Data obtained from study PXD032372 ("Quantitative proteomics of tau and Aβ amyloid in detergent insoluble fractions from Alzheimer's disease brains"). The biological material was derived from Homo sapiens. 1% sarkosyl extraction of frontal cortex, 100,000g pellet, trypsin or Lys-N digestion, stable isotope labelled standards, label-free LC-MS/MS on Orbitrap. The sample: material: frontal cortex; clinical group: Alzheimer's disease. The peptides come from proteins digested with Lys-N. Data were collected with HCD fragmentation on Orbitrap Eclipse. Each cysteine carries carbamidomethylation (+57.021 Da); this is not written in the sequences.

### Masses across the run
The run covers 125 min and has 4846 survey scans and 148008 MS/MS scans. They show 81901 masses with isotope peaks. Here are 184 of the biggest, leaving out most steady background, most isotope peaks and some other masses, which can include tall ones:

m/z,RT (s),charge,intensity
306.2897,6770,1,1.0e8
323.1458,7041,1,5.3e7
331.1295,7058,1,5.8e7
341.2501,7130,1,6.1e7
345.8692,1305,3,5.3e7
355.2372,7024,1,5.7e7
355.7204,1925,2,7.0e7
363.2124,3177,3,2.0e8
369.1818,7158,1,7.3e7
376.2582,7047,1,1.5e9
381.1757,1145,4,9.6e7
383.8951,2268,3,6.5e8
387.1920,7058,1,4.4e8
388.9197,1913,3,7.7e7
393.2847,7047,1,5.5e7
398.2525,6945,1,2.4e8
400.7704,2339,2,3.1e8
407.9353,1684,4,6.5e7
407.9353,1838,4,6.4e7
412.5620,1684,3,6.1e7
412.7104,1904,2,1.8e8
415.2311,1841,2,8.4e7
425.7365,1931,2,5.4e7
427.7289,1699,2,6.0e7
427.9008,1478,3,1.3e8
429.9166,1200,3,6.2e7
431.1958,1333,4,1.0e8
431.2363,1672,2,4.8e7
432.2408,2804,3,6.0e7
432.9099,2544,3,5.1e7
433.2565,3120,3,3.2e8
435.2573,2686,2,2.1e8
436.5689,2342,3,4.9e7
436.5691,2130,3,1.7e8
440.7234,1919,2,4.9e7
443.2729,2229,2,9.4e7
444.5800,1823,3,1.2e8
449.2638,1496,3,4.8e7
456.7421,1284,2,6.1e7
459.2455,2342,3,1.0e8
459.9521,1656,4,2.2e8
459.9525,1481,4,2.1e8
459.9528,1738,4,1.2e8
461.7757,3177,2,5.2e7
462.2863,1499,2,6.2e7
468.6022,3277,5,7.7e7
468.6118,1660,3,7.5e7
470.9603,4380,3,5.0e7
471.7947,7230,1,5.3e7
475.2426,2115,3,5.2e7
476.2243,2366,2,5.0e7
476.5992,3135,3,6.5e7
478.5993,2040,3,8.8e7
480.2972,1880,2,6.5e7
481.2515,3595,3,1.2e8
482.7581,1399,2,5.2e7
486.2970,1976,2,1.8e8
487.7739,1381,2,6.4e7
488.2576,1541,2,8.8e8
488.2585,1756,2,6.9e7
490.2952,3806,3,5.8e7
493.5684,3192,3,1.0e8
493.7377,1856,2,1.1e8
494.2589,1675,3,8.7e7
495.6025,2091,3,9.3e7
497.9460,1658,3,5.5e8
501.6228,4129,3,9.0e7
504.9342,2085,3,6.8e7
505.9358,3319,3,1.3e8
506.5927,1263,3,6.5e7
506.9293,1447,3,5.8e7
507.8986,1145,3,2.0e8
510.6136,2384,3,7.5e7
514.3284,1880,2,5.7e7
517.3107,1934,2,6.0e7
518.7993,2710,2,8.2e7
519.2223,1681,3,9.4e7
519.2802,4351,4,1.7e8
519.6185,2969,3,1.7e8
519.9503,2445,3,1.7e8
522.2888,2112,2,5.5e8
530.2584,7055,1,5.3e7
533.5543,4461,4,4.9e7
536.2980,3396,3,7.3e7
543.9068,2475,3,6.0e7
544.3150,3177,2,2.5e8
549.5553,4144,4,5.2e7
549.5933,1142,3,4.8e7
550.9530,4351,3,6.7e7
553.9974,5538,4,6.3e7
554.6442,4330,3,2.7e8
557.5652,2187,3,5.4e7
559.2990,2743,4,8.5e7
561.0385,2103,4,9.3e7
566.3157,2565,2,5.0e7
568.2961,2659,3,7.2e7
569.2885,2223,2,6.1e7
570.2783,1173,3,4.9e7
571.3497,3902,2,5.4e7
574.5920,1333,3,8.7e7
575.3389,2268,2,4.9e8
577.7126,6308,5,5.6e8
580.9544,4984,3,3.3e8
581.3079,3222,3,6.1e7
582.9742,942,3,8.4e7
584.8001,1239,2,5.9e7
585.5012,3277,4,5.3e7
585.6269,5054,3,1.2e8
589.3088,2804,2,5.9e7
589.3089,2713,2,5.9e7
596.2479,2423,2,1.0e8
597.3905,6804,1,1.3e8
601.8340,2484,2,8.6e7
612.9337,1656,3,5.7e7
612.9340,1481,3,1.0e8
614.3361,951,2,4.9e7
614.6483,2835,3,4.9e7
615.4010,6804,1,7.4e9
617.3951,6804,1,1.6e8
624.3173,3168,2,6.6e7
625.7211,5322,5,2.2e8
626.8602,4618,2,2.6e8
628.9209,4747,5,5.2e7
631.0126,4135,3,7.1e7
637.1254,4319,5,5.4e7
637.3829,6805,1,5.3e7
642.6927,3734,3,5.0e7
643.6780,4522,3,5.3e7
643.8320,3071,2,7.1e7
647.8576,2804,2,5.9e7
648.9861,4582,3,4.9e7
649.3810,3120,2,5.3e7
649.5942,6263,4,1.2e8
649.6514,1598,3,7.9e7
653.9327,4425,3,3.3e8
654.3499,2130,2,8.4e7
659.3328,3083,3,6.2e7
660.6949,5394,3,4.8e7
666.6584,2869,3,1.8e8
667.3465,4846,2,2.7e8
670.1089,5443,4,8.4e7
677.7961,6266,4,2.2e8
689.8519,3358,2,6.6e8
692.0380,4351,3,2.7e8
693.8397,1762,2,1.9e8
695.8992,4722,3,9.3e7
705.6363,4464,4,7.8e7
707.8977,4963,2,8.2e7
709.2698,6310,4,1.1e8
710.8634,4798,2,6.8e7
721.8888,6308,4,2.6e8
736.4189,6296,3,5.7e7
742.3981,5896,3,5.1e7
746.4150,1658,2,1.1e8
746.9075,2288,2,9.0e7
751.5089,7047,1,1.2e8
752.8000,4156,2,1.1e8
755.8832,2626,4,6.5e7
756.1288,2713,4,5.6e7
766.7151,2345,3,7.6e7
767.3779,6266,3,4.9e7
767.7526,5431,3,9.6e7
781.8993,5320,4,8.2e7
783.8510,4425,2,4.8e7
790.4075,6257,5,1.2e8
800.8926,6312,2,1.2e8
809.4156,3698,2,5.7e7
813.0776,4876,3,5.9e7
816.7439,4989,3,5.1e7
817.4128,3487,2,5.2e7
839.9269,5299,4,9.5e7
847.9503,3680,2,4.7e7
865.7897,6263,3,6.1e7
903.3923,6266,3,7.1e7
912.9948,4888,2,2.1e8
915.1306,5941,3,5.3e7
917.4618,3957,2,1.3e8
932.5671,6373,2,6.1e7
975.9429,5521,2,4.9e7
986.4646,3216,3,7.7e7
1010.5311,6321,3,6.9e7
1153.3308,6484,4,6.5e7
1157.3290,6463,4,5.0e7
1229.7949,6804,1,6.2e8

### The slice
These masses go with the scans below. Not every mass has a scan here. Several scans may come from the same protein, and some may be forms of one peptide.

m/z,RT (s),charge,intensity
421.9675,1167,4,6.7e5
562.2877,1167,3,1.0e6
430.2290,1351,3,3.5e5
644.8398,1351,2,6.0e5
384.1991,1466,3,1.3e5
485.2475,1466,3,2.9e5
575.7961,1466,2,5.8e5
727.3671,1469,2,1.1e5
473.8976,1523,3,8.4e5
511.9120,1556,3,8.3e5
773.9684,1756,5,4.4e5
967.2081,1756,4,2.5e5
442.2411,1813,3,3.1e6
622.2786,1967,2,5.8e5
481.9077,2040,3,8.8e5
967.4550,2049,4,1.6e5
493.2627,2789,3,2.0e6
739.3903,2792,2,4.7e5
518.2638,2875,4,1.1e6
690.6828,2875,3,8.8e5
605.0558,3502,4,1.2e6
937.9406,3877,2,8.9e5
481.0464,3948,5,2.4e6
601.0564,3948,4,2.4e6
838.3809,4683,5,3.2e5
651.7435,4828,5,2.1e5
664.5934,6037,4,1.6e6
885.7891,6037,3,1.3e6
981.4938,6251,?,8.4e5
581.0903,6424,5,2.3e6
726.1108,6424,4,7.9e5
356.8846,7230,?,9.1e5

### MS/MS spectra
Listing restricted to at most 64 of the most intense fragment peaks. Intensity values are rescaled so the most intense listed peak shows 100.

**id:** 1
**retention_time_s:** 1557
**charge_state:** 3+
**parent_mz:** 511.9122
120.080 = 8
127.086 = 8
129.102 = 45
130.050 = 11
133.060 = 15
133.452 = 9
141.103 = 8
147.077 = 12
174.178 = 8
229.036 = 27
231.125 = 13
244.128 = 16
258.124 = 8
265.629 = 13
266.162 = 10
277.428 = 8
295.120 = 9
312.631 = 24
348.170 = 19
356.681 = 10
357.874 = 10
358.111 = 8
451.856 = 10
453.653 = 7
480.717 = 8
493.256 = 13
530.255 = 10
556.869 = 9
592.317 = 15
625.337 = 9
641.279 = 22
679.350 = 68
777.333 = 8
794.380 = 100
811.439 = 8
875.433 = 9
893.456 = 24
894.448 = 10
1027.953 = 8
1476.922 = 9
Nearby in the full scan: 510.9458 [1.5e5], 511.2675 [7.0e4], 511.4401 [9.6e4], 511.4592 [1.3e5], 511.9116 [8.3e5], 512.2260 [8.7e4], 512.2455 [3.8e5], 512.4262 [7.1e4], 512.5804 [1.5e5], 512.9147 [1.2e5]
ID: KHCSQVDSVRGFGG
Match confidence: 0.99
Could also be: -
Labelled peaks: immonium F = 120.080; y2 = 133.060; b2 = 266.162; b5-NH3++ = 312.631; y5 = 493.256; y6 = 592.317; b5 = 641.279; y7 = 679.350; y8 = 794.380; y9-H2O = 875.433; y9 = 893.456

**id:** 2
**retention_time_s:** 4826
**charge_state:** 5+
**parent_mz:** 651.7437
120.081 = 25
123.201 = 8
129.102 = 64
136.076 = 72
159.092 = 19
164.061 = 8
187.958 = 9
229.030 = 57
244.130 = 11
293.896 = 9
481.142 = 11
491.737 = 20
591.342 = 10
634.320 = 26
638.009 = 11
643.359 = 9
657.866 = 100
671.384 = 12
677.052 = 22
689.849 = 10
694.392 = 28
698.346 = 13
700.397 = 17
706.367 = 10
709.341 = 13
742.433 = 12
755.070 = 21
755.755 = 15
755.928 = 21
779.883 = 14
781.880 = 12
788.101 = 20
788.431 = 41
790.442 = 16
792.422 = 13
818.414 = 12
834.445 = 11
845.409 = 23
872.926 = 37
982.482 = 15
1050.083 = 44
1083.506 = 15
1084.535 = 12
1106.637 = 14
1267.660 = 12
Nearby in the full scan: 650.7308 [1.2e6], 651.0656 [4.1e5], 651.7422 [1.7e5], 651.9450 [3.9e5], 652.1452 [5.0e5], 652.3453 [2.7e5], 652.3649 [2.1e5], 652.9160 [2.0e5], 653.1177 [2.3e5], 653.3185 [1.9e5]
ID: KAIFQTIQNRNPVWYQALTHGLNEEQR
Match confidence: 0.90
Could also be: -
Labelled peaks: immonium F = 120.081; immonium Y = 136.076; immonium W = 159.092; y8++ = 491.737; y11++ = 634.320; b11++ = 657.866; b6-H2O = 671.384; y12-NH3++ = 689.849; y12++ = 698.346; b13++ = 755.928; y13++ = 779.883; y20+++ = 818.414; y7 = 845.409; y14++ = 872.926; y8 = 982.482; y9 = 1083.506; y11 = 1267.660

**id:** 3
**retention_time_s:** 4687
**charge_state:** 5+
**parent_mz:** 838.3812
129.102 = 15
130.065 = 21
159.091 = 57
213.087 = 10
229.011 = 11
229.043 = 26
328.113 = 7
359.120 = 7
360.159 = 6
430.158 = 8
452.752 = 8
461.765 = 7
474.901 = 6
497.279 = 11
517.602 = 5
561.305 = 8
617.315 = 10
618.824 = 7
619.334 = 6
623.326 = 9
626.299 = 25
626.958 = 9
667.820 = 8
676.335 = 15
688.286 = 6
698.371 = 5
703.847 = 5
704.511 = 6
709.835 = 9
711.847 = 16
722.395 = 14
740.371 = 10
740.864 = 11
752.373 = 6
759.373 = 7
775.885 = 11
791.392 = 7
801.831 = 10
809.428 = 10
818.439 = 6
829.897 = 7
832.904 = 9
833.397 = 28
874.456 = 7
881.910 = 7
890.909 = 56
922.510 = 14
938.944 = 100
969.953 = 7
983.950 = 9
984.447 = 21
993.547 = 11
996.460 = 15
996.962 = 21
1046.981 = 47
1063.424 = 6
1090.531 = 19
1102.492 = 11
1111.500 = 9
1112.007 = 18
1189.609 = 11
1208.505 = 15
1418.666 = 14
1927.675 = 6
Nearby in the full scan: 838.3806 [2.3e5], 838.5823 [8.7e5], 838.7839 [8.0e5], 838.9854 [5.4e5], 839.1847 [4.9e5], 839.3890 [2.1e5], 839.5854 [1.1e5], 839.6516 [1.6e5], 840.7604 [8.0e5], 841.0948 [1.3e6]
ID: KASAGHAVSIAQDDAGADDWETDPDFVNDVSEKEQRWGA
Match confidence: 0.99
Could also be: -
Labelled peaks: immonium W = 159.091; DP internal = 213.087; DPD internal = 328.113; QDD internal = 359.120; AQDD internal = 430.158; b10-H2O++ = 452.752; b10++ = 461.765; b15+++ = 474.901; b11++ = 497.279; b12++ = 561.305; y5 = 617.315; b13++ = 618.824; b7 = 623.326; y16+++ = 626.299; b14-NH3++ = 667.820; b14++ = 676.335; y12++ = 709.835; b15++ = 711.847; b8 = 722.395; b16++ = 740.371; y13++ = 759.373; b17++ = 775.885; b9 = 809.428; y14++ = 832.904; b18++ = 833.397; y7 = 874.456; b19-H2O++ = 881.910; b19++ = 890.909; b10 = 922.510; y16++ = 938.944; b20++ = 983.950; b20++ isotope = 984.447; b11 = 993.547; y17++ = 996.460; y17++ isotope = 996.962; y18++ = 1046.981; y9 = 1090.531; y19-H2O++ = 1102.492; y19++ = 1111.500; y19++ isotope = 1112.007; y10 = 1189.609; y12 = 1418.666

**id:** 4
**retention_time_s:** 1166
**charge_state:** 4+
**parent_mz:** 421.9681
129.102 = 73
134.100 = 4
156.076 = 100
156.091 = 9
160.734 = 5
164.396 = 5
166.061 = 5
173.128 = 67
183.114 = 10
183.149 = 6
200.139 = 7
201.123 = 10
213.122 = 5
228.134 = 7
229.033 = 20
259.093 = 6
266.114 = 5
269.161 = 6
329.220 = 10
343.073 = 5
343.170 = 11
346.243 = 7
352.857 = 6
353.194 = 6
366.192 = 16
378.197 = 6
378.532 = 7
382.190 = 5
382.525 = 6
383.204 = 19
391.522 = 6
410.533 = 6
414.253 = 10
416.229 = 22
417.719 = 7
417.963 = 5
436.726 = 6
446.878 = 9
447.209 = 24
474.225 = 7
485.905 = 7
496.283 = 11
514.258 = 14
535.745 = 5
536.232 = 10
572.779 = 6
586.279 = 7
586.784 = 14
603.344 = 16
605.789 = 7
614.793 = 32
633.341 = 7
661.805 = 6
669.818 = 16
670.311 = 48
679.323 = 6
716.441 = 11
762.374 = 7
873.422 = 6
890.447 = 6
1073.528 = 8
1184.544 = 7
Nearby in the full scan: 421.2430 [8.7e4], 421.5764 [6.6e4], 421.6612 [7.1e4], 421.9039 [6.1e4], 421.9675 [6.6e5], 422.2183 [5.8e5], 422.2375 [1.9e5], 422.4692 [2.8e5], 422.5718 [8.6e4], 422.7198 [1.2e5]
ID: KTVQGSGHQEHINIH
Match confidence: 0.99
Could also be: -
Labelled peaks: y1 = 156.076; TV-CO internal = 173.128; TV-H2O internal = 183.114; VQ-CO internal = 200.139; TV internal = 201.123; b2-NH3 = 213.122; VQ internal = 228.134; y2 = 269.161; b3 = 329.220; y8+++ = 343.170; y3 = 383.204; prec-NH3++++ = 417.719; y7-H2O++ = 436.726; y13+++ = 485.905; y4 = 496.283; y8++ = 514.258; y10++ = 586.279; b11-NH3++ = 586.784; y11-H2O++ = 605.789; y11++ = 614.793; y5 = 633.341; y12-H2O++ = 669.818; y12-NH3++ = 670.311; y7-NH3 = 873.422; y7 = 890.447

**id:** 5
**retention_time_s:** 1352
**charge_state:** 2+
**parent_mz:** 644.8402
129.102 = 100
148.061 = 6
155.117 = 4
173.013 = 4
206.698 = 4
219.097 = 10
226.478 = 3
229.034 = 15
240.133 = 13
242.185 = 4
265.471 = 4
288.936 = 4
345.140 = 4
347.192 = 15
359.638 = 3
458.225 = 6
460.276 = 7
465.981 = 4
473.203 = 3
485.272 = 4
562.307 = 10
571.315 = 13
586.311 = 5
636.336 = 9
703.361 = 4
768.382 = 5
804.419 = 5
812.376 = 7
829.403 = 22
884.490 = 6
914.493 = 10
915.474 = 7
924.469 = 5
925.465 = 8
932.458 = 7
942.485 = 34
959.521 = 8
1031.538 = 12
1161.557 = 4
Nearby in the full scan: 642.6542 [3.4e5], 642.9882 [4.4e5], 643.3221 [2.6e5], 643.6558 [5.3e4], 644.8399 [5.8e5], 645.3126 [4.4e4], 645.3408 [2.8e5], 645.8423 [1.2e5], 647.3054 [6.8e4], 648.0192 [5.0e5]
ID: KEVQTNELKAE
Match confidence: 0.99
Could also be: -
Labelled peaks: y1 = 148.061; y2 = 219.097; b2-H2O = 240.133; LK internal = 242.185; TNE internal = 345.140; y3 = 347.192; y8-NH3++ = 458.225; y4 = 460.276; b4 = 485.272; b10-H2O++ = 562.307; b10++ = 571.315; y6 = 703.361; b7-NH3 = 812.376; b7 = 829.403; a8 = 914.493; b8-H2O = 924.469; b8-NH3 = 925.465; y8 = 932.458; b8 = 942.485; y9 = 1031.538

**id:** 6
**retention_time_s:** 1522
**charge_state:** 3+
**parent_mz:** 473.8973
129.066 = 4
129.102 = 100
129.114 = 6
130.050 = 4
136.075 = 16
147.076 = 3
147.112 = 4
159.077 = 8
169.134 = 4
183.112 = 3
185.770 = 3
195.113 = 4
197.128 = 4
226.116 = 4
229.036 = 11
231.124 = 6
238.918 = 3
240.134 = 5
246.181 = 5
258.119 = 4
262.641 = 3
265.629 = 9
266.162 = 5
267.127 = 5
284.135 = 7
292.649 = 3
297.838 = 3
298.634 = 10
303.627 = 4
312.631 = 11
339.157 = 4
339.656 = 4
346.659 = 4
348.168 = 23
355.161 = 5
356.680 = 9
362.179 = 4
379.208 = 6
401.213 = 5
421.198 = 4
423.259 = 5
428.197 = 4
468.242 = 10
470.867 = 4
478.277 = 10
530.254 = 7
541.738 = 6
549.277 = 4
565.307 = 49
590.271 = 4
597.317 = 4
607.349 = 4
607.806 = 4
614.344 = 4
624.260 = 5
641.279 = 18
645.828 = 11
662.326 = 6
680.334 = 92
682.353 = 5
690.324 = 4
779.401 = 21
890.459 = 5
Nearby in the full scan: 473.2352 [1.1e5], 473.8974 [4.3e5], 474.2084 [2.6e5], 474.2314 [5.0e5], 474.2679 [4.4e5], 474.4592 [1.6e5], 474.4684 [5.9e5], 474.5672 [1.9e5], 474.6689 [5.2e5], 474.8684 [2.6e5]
Relative to scan 1, the neutral mass is about 114.04 Da lighter. Recurring here: scan 1's b2 and b5. Shifted by that mass: scan 1's y5 to 379.208 (y3 here), y6 to 478.277 (y4 here), y7 to 565.307 (y5 here), y8 to 680.334 (y6 here), y9 to 779.401 (y7 here).
ID: KHCSQVDSVRGF
Match confidence: 0.99
Could also be: -
Labelled peaks: immonium R = 129.114; b2 = 266.162; b5-NH3++ = 312.631; y3-NH3 = 362.179; y3 = 379.208; y4 = 478.277; y5 = 565.307; b5-NH3 = 624.260; b5 = 641.279; y6-H2O = 662.326; y6 = 680.334; y7 = 779.401

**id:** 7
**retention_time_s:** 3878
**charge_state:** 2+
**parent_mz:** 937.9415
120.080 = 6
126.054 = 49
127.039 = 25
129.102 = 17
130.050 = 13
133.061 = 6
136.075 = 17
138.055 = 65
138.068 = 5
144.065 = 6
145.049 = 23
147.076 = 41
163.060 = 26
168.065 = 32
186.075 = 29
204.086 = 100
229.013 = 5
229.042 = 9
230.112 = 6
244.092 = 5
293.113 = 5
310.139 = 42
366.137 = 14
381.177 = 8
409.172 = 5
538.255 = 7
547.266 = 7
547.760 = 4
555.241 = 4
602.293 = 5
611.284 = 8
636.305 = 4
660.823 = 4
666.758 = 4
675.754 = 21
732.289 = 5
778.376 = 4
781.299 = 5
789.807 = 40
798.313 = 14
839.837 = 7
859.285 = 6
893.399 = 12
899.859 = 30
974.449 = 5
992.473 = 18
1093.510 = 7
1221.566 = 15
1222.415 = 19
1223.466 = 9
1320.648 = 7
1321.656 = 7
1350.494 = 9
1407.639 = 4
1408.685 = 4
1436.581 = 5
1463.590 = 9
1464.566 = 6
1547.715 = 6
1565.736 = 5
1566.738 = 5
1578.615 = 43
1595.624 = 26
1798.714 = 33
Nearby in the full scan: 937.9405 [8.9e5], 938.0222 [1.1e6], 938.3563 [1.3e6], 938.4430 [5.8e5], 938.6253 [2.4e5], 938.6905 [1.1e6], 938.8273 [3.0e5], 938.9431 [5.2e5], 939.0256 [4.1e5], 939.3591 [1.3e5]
ID: KNASTFEDVTQVSSAYQ
Match confidence: 0.99
Could also be: -
Labelled peaks: immonium F = 120.080; y1-NH3 = 130.050; immonium Y = 136.075; y1 = 147.076; y2-NH3 = 293.113; y2 = 310.139; y3 = 381.177; SSAY internal = 409.172; b10-H2O++ = 538.255; b10++ = 547.266; y5 = 555.241; b11-H2O++ = 602.293; b11++ = 611.284; y6-H2O = 636.305; b12++ = 660.823; b7 = 778.376; b8 = 893.399; b9-H2O = 974.449; b9 = 992.473; b10 = 1093.510; b11 = 1221.566; b12 = 1320.648; b12 isotope = 1321.656; b15-H2O = 1547.715; b15 = 1565.736; b15 isotope = 1566.738

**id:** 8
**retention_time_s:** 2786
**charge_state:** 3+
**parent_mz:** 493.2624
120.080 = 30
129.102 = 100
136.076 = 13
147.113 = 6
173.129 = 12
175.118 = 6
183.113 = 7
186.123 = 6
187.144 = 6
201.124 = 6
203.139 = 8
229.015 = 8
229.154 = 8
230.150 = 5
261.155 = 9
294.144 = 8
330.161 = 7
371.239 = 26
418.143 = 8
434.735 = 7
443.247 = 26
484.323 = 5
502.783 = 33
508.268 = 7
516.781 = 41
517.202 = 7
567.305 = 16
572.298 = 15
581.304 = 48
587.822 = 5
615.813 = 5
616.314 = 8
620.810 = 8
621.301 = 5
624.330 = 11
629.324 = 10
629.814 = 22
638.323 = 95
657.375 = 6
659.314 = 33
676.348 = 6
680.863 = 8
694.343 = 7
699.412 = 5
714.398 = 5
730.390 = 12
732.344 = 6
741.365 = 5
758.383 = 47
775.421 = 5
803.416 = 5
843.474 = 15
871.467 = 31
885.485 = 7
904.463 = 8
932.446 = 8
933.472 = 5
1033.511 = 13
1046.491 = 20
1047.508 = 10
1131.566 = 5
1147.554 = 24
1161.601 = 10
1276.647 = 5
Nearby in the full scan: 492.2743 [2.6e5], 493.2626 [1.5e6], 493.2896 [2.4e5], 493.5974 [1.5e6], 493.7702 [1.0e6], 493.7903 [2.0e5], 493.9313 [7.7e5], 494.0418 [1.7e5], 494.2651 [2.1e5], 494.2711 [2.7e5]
ID: KTSNIRANFENLA
Match confidence: 0.90
Could also be: -
Labelled peaks: immonium F = 120.080; y2 = 203.139; b2 = 230.150; b8-NH3++ = 434.735; b8++ = 443.247; b9-NH3++ = 508.268; b9++ = 516.781; b10-H2O++ = 572.298; b10++ = 581.304; y11-H2O++ = 615.813; y11-NH3++ = 616.314; b11-H2O++ = 629.324; b11-NH3++ = 629.814; b11++ = 638.323; b8 = 885.485; b10 = 1161.601

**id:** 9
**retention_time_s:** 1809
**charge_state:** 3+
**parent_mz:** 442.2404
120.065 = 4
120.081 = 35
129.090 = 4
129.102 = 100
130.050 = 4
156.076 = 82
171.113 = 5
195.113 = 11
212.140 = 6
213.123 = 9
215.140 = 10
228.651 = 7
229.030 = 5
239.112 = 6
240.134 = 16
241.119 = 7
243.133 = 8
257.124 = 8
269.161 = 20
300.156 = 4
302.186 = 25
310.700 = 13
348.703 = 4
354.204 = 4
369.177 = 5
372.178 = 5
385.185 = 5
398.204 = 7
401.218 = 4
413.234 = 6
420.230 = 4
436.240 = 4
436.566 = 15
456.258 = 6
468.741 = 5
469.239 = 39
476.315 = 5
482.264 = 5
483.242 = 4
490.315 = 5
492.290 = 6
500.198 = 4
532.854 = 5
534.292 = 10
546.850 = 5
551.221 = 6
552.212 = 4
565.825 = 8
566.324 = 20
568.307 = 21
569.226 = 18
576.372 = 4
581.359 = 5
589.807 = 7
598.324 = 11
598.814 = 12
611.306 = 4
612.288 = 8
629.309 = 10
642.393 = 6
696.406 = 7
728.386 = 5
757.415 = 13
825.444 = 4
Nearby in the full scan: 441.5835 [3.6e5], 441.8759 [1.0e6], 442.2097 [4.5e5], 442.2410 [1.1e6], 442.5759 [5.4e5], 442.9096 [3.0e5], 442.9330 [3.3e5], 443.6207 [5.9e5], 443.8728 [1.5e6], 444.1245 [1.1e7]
ID: KELEEKVAELH
Match confidence: 0.99
Could also be: -
Labelled peaks: y1 = 156.076; VA internal = 171.113; EL-CO internal = 215.140; b2-H2O = 240.134; b2-NH3 = 241.119; EL internal = 243.133; y2 = 269.161; VAE internal = 300.156; y6++ = 348.703; b3-NH3 = 354.204; ELE internal = 372.178; y3 = 398.204; y7++ = 413.234; b7-NH3++ = 420.230; prec-H2O+++ = 436.240; prec-NH3+++ = 436.566; y8-H2O++ = 468.741; y4 = 469.239; b4-H2O = 482.264; b4-NH3 = 483.242; y9++ = 534.292; y5 = 568.307; y10-H2O++ = 589.807; y10++ = 598.814; b5-H2O = 611.306; b5-NH3 = 612.288; b5 = 629.309; y6 = 696.406; b6 = 757.415; y7 = 825.444

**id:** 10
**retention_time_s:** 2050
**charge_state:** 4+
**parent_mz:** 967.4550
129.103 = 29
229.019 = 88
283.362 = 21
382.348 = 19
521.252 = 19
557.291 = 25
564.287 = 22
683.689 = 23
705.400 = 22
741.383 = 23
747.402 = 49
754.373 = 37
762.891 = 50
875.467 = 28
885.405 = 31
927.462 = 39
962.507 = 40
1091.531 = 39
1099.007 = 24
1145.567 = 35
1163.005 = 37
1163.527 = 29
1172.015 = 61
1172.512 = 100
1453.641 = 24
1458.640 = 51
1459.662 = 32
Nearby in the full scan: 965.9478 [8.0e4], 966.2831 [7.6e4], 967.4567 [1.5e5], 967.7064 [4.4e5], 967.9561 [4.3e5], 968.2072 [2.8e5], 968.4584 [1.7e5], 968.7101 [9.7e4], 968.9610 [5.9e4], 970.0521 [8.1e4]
ID: KEVAENQQNQSSDPEEEKGSQPPPAAESQSSLRR[Deamidated]Q
Match confidence: 0.50
Could also be: KEVAENQQNQSSDPEEEKGSQPPPAAESQSSLR[Deamidated]RQ 0.40
Too few site-determining ions to place the modification firmly.
Labelled peaks, taking the likeliest candidate: b9++ = 521.252; b5 = 557.291; y6 = 747.402; y14-NH3++ = 754.373; y14++ = 762.891; y7 = 875.467; b8 = 927.462; y8 = 962.507; y9 = 1091.531; y10-NH3 = 1145.567; b21-H2O++ = 1163.005; b21++ = 1172.015; b21++ isotope = 1172.512; b13 = 1458.640

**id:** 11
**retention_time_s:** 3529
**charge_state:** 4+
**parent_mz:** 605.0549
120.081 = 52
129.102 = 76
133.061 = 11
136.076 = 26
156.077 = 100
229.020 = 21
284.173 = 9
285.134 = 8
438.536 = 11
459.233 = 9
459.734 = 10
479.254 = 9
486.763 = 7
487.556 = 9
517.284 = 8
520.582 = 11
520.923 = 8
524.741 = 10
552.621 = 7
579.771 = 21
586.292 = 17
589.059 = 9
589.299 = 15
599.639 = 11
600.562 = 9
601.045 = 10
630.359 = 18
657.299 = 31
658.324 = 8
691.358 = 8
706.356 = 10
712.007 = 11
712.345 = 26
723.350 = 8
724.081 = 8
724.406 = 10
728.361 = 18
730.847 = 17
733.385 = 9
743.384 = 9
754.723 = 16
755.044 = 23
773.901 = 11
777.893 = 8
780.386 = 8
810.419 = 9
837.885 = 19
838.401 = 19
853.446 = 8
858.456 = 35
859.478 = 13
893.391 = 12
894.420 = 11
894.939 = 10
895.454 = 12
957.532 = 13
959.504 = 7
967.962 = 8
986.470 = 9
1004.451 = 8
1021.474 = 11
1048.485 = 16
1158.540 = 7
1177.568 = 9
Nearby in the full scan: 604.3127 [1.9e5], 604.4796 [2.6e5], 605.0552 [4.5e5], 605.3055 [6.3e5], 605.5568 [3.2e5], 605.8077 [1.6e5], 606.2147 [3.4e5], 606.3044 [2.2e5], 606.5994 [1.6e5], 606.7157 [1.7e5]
ID: KAM[Oxidation]VALIDVFHQYSGREGDKH
Match confidence: 0.99
Could also be: -
Labelled peaks: immonium F = 120.081; immonium Y = 136.076; y1 = 156.077; y2 = 284.173; FH internal = 285.134; y11+++ = 438.536; y12+++ = 487.556; b5 = 517.284; y13+++ = 520.582; y9++ = 524.741; y10-H2O++ = 579.771; prec-CH4SO++++ = 589.059; prec-H2O++++ = 600.562; b6 = 630.359; y11++ = 657.299; b19+++ = 712.007; b19+++ isotope = 712.345; y6-H2O = 723.350; y12++ = 730.847; b20+++ = 754.723; y13++ = 780.386; b14++ = 810.419; y14++ = 837.885; y15++ = 894.420; b9 = 957.532; y17++ = 986.470; y9 = 1048.485; y10-H2O = 1158.540

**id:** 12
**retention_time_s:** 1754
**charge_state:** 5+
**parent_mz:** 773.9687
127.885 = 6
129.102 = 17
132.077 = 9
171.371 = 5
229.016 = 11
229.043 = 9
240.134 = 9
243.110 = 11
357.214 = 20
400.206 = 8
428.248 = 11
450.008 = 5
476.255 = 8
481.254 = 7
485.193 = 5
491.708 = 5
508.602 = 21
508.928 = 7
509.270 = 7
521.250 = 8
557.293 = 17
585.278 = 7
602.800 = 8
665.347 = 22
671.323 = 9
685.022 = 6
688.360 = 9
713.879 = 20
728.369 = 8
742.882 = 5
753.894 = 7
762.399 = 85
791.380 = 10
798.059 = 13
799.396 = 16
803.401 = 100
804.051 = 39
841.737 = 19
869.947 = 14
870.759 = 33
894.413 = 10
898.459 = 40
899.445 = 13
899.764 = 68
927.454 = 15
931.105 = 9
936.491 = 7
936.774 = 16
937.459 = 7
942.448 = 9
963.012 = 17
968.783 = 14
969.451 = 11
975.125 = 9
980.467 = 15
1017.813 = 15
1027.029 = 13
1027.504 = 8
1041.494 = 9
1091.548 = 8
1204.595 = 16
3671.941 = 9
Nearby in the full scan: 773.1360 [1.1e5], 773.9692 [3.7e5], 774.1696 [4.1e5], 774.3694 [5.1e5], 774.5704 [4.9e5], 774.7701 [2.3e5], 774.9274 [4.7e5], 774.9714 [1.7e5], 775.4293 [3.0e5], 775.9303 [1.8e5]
ID: KEVAENQQNQSSDPEEEKGSQPPPAAESQSSLRRQ
Match confidence: 0.99
Could also be: -
Labelled peaks: b2-H2O = 240.134; NQ internal = 243.110; b3 = 357.214; b7++ = 400.206; b4 = 428.248; y13+++ = 476.255; y8++ = 481.254; y14+++ = 508.602; b9++ = 521.250; b5 = 557.293; b10++ = 585.278; y12++ = 665.347; y19+++ = 685.022; y13++ = 713.879; y14-NH3++ = 753.894; y14++ = 762.399; b7 = 799.396; y22+++ = 803.401; y23+++ = 841.737; y16++ = 869.947; y24+++ = 870.759; y17++ = 898.459; y25+++ = 899.764; b8 = 927.454; y26+++ = 942.448; y27+++ = 980.467; y19++ = 1027.029; b9 = 1041.494; y20++ = 1091.548; y22++ = 1204.595

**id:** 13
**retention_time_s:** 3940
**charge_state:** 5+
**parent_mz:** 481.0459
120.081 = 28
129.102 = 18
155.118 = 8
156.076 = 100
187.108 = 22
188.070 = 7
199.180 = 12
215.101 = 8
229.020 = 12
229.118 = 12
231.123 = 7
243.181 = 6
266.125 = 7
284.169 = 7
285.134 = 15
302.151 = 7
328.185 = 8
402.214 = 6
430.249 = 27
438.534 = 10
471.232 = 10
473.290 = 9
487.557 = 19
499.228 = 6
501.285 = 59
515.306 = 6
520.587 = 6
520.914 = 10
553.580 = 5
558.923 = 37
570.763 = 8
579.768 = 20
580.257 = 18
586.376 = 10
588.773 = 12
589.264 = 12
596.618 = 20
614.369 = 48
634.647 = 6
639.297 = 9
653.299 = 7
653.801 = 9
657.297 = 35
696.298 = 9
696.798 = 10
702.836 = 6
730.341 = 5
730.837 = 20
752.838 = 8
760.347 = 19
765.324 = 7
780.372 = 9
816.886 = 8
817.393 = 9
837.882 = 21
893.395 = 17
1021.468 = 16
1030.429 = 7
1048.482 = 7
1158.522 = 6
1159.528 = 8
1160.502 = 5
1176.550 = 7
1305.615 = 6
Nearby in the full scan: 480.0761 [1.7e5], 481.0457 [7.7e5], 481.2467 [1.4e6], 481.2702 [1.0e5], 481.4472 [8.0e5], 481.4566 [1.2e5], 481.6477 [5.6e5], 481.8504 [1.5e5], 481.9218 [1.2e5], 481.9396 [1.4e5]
Relative to scan 11, this peptide measures about 16.00 Da lighter. The peaks in common include scan 11's y9, y11++, y11+++, y12++, y12+++, y13++, y13+++ and y14++. Shifted by that mass: that scan's b5 to 501.285, b6 to 614.369.
ID: KAMVALIDVFHQYSGREGDKH
Match confidence: 0.99
Could also be: -
Labelled peaks: immonium F = 120.081; y1 = 156.076; DV-CO internal = 187.108; DV internal = 215.101; ID internal = 229.118; HQ internal = 266.125; y2 = 284.169; FH internal = 285.134; AMV internal = 302.151; IDV internal = 328.185; b4 = 430.249; y11+++ = 438.534; a5 = 473.290; y12+++ = 487.557; DVFH internal = 499.228; b5 = 501.285; y13+++ = 520.587; y14+++ = 558.923; y10-H2O++ = 579.768; y10-NH3++ = 580.257; a6 = 586.376; y10++ = 588.773; y15+++ = 596.618; b6 = 614.369; y11++ = 657.297; y12++ = 730.837; y13++ = 780.372; y14++ = 837.882; y9 = 1048.482; y10-H2O = 1158.522; y10-NH3 = 1159.528; y10 = 1176.550

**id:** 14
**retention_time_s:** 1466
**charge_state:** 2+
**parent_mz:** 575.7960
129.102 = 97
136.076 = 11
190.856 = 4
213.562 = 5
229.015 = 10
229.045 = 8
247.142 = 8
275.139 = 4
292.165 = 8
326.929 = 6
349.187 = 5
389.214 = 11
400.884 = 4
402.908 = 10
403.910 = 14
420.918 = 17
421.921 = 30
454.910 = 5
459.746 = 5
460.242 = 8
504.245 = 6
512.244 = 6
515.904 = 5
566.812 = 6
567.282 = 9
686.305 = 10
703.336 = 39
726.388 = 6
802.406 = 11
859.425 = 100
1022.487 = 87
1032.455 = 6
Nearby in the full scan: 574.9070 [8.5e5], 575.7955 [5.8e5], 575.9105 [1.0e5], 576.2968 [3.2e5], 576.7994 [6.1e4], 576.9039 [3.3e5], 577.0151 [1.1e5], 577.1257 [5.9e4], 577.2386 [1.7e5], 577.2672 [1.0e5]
ID: KYGVQADRVD
Match confidence: 0.99
Could also be: -
Labelled peaks: immonium Y = 136.076; b2-NH3 = 275.139; b2 = 292.165; b3 = 349.187; y3 = 389.214; b8++ = 459.746; y4 = 504.245; prec-NH3++ = 567.282; y6-NH3 = 686.305; y6 = 703.336; y7 = 802.406; y8 = 859.425; y9 = 1022.487

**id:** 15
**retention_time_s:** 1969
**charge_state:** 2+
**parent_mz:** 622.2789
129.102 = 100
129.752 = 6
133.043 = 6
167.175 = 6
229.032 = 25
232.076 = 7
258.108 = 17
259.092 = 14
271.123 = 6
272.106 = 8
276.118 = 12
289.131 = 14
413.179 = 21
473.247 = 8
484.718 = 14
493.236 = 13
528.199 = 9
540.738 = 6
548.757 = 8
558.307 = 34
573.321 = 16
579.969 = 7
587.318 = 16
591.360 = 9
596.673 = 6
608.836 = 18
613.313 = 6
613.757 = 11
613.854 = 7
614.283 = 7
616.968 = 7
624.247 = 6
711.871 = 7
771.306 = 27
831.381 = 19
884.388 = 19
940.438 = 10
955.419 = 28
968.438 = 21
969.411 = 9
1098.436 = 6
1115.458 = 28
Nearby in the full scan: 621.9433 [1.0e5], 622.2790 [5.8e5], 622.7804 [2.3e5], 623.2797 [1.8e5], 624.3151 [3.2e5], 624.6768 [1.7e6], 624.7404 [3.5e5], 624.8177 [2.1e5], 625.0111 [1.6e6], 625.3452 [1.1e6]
ID: KCALGWDHQE
Match confidence: 0.99
Could also be: -
Labelled peaks: immonium C(cam) = 133.043; CA internal = 232.076; y2-H2O = 258.108; y2-NH3 = 259.092; b2-H2O = 271.123; b2-NH3 = 272.106; y2 = 276.118; b2 = 289.131; y3 = 413.179; b4 = 473.247; b8++ = 484.718; y4 = 528.199; b9++ = 548.757; prec-NH3++ = 613.757; y6 = 771.306; b7 = 831.381; y7 = 884.388; a8 = 940.438; y8 = 955.419; b8 = 968.438; y9-NH3 = 1098.436; y9 = 1115.458

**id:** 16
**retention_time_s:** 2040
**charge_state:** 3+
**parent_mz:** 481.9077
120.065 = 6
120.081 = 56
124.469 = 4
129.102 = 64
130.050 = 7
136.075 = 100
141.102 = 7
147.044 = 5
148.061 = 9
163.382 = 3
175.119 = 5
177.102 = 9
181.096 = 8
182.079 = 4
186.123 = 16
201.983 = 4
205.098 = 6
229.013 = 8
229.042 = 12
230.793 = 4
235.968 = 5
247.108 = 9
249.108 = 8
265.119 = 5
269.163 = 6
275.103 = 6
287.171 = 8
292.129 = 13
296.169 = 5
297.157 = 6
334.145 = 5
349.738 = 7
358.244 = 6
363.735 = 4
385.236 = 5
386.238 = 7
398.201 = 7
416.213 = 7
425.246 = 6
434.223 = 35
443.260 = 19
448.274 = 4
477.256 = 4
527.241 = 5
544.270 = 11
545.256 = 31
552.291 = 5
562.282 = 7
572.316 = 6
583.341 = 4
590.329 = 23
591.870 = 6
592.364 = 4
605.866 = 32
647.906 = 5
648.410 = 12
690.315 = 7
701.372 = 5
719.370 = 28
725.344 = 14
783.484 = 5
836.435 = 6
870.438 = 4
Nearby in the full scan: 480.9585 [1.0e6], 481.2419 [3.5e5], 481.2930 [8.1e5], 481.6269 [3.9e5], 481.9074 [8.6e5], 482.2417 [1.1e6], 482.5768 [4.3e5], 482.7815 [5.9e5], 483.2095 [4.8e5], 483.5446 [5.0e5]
ID: KSAVGFEYQGKTE
Match confidence: 0.99
Could also be: -
Labelled peaks: immonium F = 120.081; y1-H2O = 130.050; immonium Y = 136.075; y1 = 148.061; GF-CO internal = 177.102; GK internal = 186.123; GF internal = 205.098; y2 = 249.108; b3-H2O = 269.163; b3 = 287.171; YQ internal = 292.129; a4 = 358.244; b4 = 386.238; y4-H2O = 416.213; b5-H2O = 425.246; y4 = 434.223; b5 = 443.260; y5-H2O = 544.270; y5-NH3 = 545.256; y5 = 562.282; b6-H2O = 572.316; b6 = 590.329; b7 = 719.370; y6 = 725.344

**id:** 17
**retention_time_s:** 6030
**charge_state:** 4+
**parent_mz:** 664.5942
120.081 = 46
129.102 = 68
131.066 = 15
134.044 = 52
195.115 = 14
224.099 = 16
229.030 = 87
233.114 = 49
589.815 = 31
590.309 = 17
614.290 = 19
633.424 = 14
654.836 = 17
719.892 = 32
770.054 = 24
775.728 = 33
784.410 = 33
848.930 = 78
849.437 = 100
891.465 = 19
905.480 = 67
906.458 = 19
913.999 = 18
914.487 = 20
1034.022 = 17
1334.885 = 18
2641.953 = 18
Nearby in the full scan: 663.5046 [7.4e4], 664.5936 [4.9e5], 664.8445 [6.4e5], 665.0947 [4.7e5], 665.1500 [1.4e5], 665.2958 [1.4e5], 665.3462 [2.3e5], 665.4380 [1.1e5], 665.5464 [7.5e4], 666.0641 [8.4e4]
ID: KELINNELSHFLEEIKEQEVVD
Match confidence: 0.90
Could also be: -
Labelled peaks: immonium F = 120.081; y1 = 134.044; y2 = 233.114; b10++ = 589.815; b11-NH3++ = 654.836; b12++ = 719.892; b13++ = 784.410; b14++ = 848.930; b14++ isotope = 849.437; b15++ = 905.480; b17++ = 1034.022

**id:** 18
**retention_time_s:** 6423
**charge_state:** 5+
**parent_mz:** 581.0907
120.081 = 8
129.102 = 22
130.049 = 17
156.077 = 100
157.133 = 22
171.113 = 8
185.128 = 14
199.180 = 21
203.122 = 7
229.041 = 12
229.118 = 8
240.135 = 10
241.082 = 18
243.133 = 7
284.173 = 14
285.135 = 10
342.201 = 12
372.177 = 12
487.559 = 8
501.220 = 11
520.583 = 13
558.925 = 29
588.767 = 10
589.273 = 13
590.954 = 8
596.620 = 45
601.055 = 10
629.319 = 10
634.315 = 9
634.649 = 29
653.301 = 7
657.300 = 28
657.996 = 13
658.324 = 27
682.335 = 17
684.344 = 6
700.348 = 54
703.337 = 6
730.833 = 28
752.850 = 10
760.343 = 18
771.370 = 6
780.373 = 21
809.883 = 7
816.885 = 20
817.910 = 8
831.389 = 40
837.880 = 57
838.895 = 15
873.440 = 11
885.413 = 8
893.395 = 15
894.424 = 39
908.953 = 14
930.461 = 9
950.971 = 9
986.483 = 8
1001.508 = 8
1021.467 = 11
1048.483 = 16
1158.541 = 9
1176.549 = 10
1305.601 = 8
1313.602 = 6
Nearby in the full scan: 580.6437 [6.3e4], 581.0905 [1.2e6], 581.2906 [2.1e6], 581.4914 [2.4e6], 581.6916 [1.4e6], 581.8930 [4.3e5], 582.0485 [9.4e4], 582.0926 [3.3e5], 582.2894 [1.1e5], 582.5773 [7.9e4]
Compared with scan 13, this peptide measures about 500.22 Da heavier. Shared peaks include scan 13's y11++, y12++, y12+++, y13++, y13+++, y14++, y14+++ and y15+++. Moved by the same mass: that scan's b4 to 930.461 (b8 here), b5 to 1001.508 (b9 here).
ID: [Acetyl]-SELEKAMVALIDVFHQYSGREGDKH
Match confidence: 0.99
Could also be: -
Labelled peaks: immonium F = 120.081; b1 = 130.049; y1 = 156.077; AL-CO internal = 157.133; VA internal = 171.113; AL internal = 185.128; ID internal = 229.118; b2-H2O = 241.082; EL internal = 243.133; y2 = 284.173; FH internal = 285.135; LID internal = 342.201; b3 = 372.177; y12+++ = 487.559; b4 = 501.220; y13+++ = 520.583; y14+++ = 558.925; y10++ = 588.767; y10++ isotope = 589.273; y15+++ = 596.620; b5 = 629.319; y16+++ = 634.315; y11++ = 657.300; y17+++ = 657.996; y17+++ isotope = 658.324; b6-H2O = 682.335; b6 = 700.348; y12++ = 730.833; y13-H2O++ = 771.370; y13++ = 780.373; b7 = 831.389; y14++ = 837.880; y8 = 885.413; y15++ = 894.424; b8 = 930.461; y16++ = 950.971; y17++ = 986.483; b9 = 1001.508; y9 = 1048.483; y10-H2O = 1158.541; y10 = 1176.549; y11 = 1313.602

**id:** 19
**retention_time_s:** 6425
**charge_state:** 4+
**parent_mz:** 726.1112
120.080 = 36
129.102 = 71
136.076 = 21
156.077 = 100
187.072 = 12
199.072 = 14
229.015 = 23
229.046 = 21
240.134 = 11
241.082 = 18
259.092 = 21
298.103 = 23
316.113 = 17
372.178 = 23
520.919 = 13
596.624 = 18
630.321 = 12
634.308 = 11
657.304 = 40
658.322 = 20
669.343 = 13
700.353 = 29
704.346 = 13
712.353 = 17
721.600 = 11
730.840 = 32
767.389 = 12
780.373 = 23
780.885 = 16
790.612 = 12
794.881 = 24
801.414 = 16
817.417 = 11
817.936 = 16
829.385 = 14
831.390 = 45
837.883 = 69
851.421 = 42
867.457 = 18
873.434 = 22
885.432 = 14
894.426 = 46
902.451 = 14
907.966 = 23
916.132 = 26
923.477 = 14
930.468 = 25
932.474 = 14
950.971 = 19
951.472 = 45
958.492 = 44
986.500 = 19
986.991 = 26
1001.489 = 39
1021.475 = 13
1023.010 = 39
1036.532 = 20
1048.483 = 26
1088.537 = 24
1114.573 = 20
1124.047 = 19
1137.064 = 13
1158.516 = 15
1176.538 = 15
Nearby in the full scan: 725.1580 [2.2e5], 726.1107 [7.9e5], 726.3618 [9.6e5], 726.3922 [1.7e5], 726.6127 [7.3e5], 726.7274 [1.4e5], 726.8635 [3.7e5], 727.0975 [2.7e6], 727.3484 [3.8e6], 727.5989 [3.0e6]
The same neutral mass as scan 18, in a different charge state and at about the same time. Recurring here: that scan's y12++, y13++, y14++, y15++, y15+++, y16++, y16+++ and y17++.
ID: [Acetyl]-SELEKAMVALIDVFHQYSGREGDKH
Match confidence: 0.99
Could also be: -
Labelled peaks: immonium F = 120.080; immonium Y = 136.076; y1 = 156.077; EG internal = 187.072; b2-H2O = 241.082; b2 = 259.092; b3 = 372.178; y15+++ = 596.624; y16+++ = 634.308; y11++ = 657.304; b6 = 700.353; prec-H2O++++ = 721.600; y12++ = 730.840; y13++ = 780.373; y14-NH3++ = 829.385; b7 = 831.390; y14++ = 837.883; b23+++ = 873.434; y8 = 885.432; y15++ = 894.426; b24+++ = 916.132; b8 = 930.468; y16++ = 950.971; y17++ = 986.500; b9 = 1001.489; y9 = 1048.483; b10 = 1114.573; y20++ = 1137.064; y10-H2O = 1158.516; y10 = 1176.538

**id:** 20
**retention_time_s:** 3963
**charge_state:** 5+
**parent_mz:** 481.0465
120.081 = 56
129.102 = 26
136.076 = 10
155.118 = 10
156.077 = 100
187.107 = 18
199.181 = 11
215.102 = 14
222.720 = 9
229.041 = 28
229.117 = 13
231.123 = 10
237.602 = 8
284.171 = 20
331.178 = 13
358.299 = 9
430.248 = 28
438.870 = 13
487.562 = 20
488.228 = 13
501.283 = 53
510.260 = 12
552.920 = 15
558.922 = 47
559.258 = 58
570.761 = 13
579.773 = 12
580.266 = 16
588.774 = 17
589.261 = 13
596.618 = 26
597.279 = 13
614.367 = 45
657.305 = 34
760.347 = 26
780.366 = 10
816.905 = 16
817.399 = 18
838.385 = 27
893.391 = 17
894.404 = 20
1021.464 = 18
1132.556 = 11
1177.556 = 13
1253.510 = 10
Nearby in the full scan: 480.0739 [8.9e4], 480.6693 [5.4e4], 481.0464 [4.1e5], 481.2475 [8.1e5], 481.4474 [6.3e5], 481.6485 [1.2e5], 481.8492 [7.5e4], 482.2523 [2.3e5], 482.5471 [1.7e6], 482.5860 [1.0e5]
Same precursor as scan 13 and at about the same time. The peaks in common include scan 13's y1, y2, y10++, y11++, y12+++, y13++, y14+++ and y15+++.
ID: KAMVALIDVFHQYSGREGDKH
Match confidence: 0.99
Could also be: -
Labelled peaks: immonium F = 120.081; immonium Y = 136.076; y1 = 156.077; DV-CO internal = 187.107; DV internal = 215.102; ID internal = 229.117; y2 = 284.171; b3 = 331.178; b4 = 430.248; y12+++ = 487.562; b5 = 501.283; y14+++ = 558.922; y14+++ isotope = 559.258; y10-H2O++ = 579.773; y10-NH3++ = 580.266; y10++ = 588.774; y15+++ = 596.618; b6 = 614.367; y11++ = 657.305; y13++ = 780.366

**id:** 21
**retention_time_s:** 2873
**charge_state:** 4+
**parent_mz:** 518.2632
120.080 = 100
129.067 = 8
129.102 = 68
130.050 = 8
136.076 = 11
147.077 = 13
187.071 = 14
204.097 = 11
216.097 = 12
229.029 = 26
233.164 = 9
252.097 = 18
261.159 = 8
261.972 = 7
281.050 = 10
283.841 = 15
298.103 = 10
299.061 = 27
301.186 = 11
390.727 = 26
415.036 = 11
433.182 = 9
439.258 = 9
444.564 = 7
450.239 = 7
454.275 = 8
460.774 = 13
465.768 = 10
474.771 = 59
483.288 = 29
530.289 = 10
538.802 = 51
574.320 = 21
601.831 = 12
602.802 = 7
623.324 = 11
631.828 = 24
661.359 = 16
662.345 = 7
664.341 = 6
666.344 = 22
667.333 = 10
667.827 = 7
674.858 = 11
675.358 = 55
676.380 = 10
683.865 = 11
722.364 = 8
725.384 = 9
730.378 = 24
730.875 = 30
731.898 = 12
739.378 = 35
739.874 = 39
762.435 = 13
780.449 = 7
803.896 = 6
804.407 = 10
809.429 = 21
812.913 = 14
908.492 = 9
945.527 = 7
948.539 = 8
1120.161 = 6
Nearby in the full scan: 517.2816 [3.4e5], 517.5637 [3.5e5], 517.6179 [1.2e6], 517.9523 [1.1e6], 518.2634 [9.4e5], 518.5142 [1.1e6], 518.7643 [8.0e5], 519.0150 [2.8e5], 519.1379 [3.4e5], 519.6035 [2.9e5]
ID: KTHRGLSPAQADSQFLENA
Match confidence: 0.99
Could also be: -
Labelled peaks: immonium F = 120.080; y2-NH3 = 187.071; y2 = 204.097; SQ internal = 216.097; FL-CO internal = 233.164; FL internal = 261.159; b7++ = 390.727; b8++ = 439.258; b9-H2O++ = 465.768; b9++ = 474.771; b10-NH3++ = 530.289; b10++ = 538.802; b11++ = 574.320; b12-NH3++ = 623.324; b12++ = 631.828; b13-H2O++ = 666.344; b6-NH3 = 676.380; b14-H2O++ = 730.378; b14-H2O++ isotope = 730.875; b14++ = 739.378; b14++ isotope = 739.874; b7-H2O = 762.435; b7 = 780.449; b15-NH3++ = 804.407; b15++ = 812.913; b9 = 948.539

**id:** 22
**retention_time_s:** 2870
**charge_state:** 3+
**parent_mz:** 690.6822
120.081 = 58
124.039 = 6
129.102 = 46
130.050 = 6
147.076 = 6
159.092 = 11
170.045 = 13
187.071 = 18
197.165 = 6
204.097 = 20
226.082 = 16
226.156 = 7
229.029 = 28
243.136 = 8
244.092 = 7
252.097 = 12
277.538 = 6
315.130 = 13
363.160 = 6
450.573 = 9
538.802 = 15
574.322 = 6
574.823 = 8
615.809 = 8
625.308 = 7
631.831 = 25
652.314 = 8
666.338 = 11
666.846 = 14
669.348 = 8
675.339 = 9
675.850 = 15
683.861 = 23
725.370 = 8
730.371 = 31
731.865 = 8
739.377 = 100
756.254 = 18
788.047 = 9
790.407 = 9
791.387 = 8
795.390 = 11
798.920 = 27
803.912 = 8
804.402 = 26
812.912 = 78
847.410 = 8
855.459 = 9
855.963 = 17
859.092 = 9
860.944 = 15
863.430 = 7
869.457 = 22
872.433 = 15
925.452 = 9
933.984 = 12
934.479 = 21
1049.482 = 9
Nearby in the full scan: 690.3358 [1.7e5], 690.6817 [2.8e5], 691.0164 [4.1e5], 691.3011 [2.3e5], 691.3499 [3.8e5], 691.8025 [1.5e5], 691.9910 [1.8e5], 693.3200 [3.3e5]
Same neutral mass as scan 21, in a different charge state and at about the same time. Shared peaks include scan 21's b10++, b11++, b12++, b14++, b15++ and y2.
ID: KTHRGLSPAQADSQFLENA
Match confidence: 0.90
Could also be: -
Labelled peaks: immonium F = 120.081; y2-NH3 = 187.071; y2 = 204.097; EN-H2O internal = 226.082; LE internal = 243.136; EN internal = 244.092; y3-H2O = 315.130; b10++ = 538.802; b11++ = 574.322; b11++ isotope = 574.823; b12++ = 631.831; b13-H2O++ = 666.338; b13-H2O++ isotope = 666.846; b13++ = 675.339; b14-H2O++ = 730.371; b14++ = 739.377; b15-H2O++ = 803.912; b15-NH3++ = 804.402; b15++ = 812.912; b16-NH3++ = 860.944; b16++ = 869.457; b17-NH3++ = 925.452; b17++ = 933.984; b17++ isotope = 934.479

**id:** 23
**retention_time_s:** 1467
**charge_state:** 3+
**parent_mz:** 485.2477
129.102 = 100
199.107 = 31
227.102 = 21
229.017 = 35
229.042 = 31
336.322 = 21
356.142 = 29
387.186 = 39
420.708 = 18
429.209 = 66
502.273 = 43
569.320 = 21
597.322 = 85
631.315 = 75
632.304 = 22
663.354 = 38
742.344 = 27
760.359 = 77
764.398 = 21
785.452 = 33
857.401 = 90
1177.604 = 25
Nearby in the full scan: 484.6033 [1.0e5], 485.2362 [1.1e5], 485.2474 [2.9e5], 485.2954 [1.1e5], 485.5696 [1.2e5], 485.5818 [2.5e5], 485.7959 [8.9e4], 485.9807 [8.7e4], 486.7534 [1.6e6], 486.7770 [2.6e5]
ID: KEEPLPEEQRQA
Match confidence: 0.90
Could also be: -
Labelled peaks: EP-CO internal = 199.107; EP internal = 227.102; b3 = 387.186; y7++ = 429.209; y4 = 502.273; b5 = 597.322; y5 = 631.315; y6-H2O = 742.344; y6 = 760.359

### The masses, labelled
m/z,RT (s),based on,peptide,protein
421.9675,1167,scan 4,KTVQGSGHQEHINIH,CTTN
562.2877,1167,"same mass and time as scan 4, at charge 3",KTVQGSGHQEHINIH,CTTN
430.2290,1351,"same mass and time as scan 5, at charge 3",KEVQTNELKAE,EPB41L2
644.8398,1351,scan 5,KEVQTNELKAE,EPB41L2
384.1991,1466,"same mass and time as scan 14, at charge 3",KYGVQADRVD,CTTN
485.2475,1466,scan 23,KEEPLPEEQRQA,EPB41L2
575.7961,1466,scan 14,KYGVQADRVD,CTTN
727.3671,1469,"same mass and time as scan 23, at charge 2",KEEPLPEEQRQA,EPB41L2
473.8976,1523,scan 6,KHCSQVDSVRGF,CTTN
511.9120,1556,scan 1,KHCSQVDSVRGFGG,CTTN
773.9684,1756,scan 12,KEVAENQQNQSSDPEEEKGSQPPPAAESQSSLRRQ,EPB41L2
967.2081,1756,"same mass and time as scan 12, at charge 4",KEVAENQQNQSSDPEEEKGSQPPPAAESQSSLRRQ,EPB41L2
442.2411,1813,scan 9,KELEEKVAELH,EPB41L2
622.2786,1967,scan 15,KCALGWDHQE,CTTN
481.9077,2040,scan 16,KSAVGFEYQGKTE,CTTN
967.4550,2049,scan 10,KEVAENQQNQSSDPEEEKGSQPPPAAESQSSLRR[Deamidated]Q (site uncertain),EPB41L2
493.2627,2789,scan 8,KTSNIRANFENLA,CTTN
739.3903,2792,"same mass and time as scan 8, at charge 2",KTSNIRANFENLA,CTTN
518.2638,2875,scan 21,KTHRGLSPAQADSQFLENA,EPB41L2
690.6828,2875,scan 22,KTHRGLSPAQADSQFLENA,EPB41L2
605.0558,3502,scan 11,KAM[Oxidation]VALIDVFHQYSGREGDKH,S100B
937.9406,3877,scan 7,KNASTFEDVTQVSSAYQ,CTTN
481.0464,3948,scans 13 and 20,KAMVALIDVFHQYSGREGDKH,S100B
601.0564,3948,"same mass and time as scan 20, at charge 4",KAMVALIDVFHQYSGREGDKH,S100B
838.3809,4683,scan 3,KASAGHAVSIAQDDAGADDWETDPDFVNDVSEKEQRWGA,CTTN
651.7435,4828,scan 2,KAIFQTIQNRNPVWYQALTHGLNEEQR,IPO7
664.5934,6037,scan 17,KELINNELSHFLEEIKEQEVVD,S100B
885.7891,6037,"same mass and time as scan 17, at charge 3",KELINNELSHFLEEIKEQEVVD,S100B
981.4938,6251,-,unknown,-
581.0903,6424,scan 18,[Acetyl]-SELEKAMVALIDVFHQYSGREGDKH,S100B
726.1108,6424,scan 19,[Acetyl]-SELEKAMVALIDVFHQYSGREGDKH,S100B
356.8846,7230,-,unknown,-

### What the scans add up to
- Scans 1, 3, 4, 6, 7, 8, 14, 15 and 16: 9 peptides of Src substrate cortactin (CTTN, Q14247). These scans cover residues 3-56, 110-123, 161-170, 208-220, 245-254, 319-335 and 346-358 of its 550 residues.
- Scans 5, 9, 10, 12, 21, 22 and 23: 5 peptides of Band 4.1-like protein 2 (EPB41L2, O43491). These scans cover residues 28-62, 114-125, 195-205 and 369-398 of its 1005 residues.
- Scans 11, 13, 17, 18, 19 and 20: 3 peptides of Protein S100-B (S100B, P04271). These scans cover residues 2-26 and 34-55 of its 92 residues.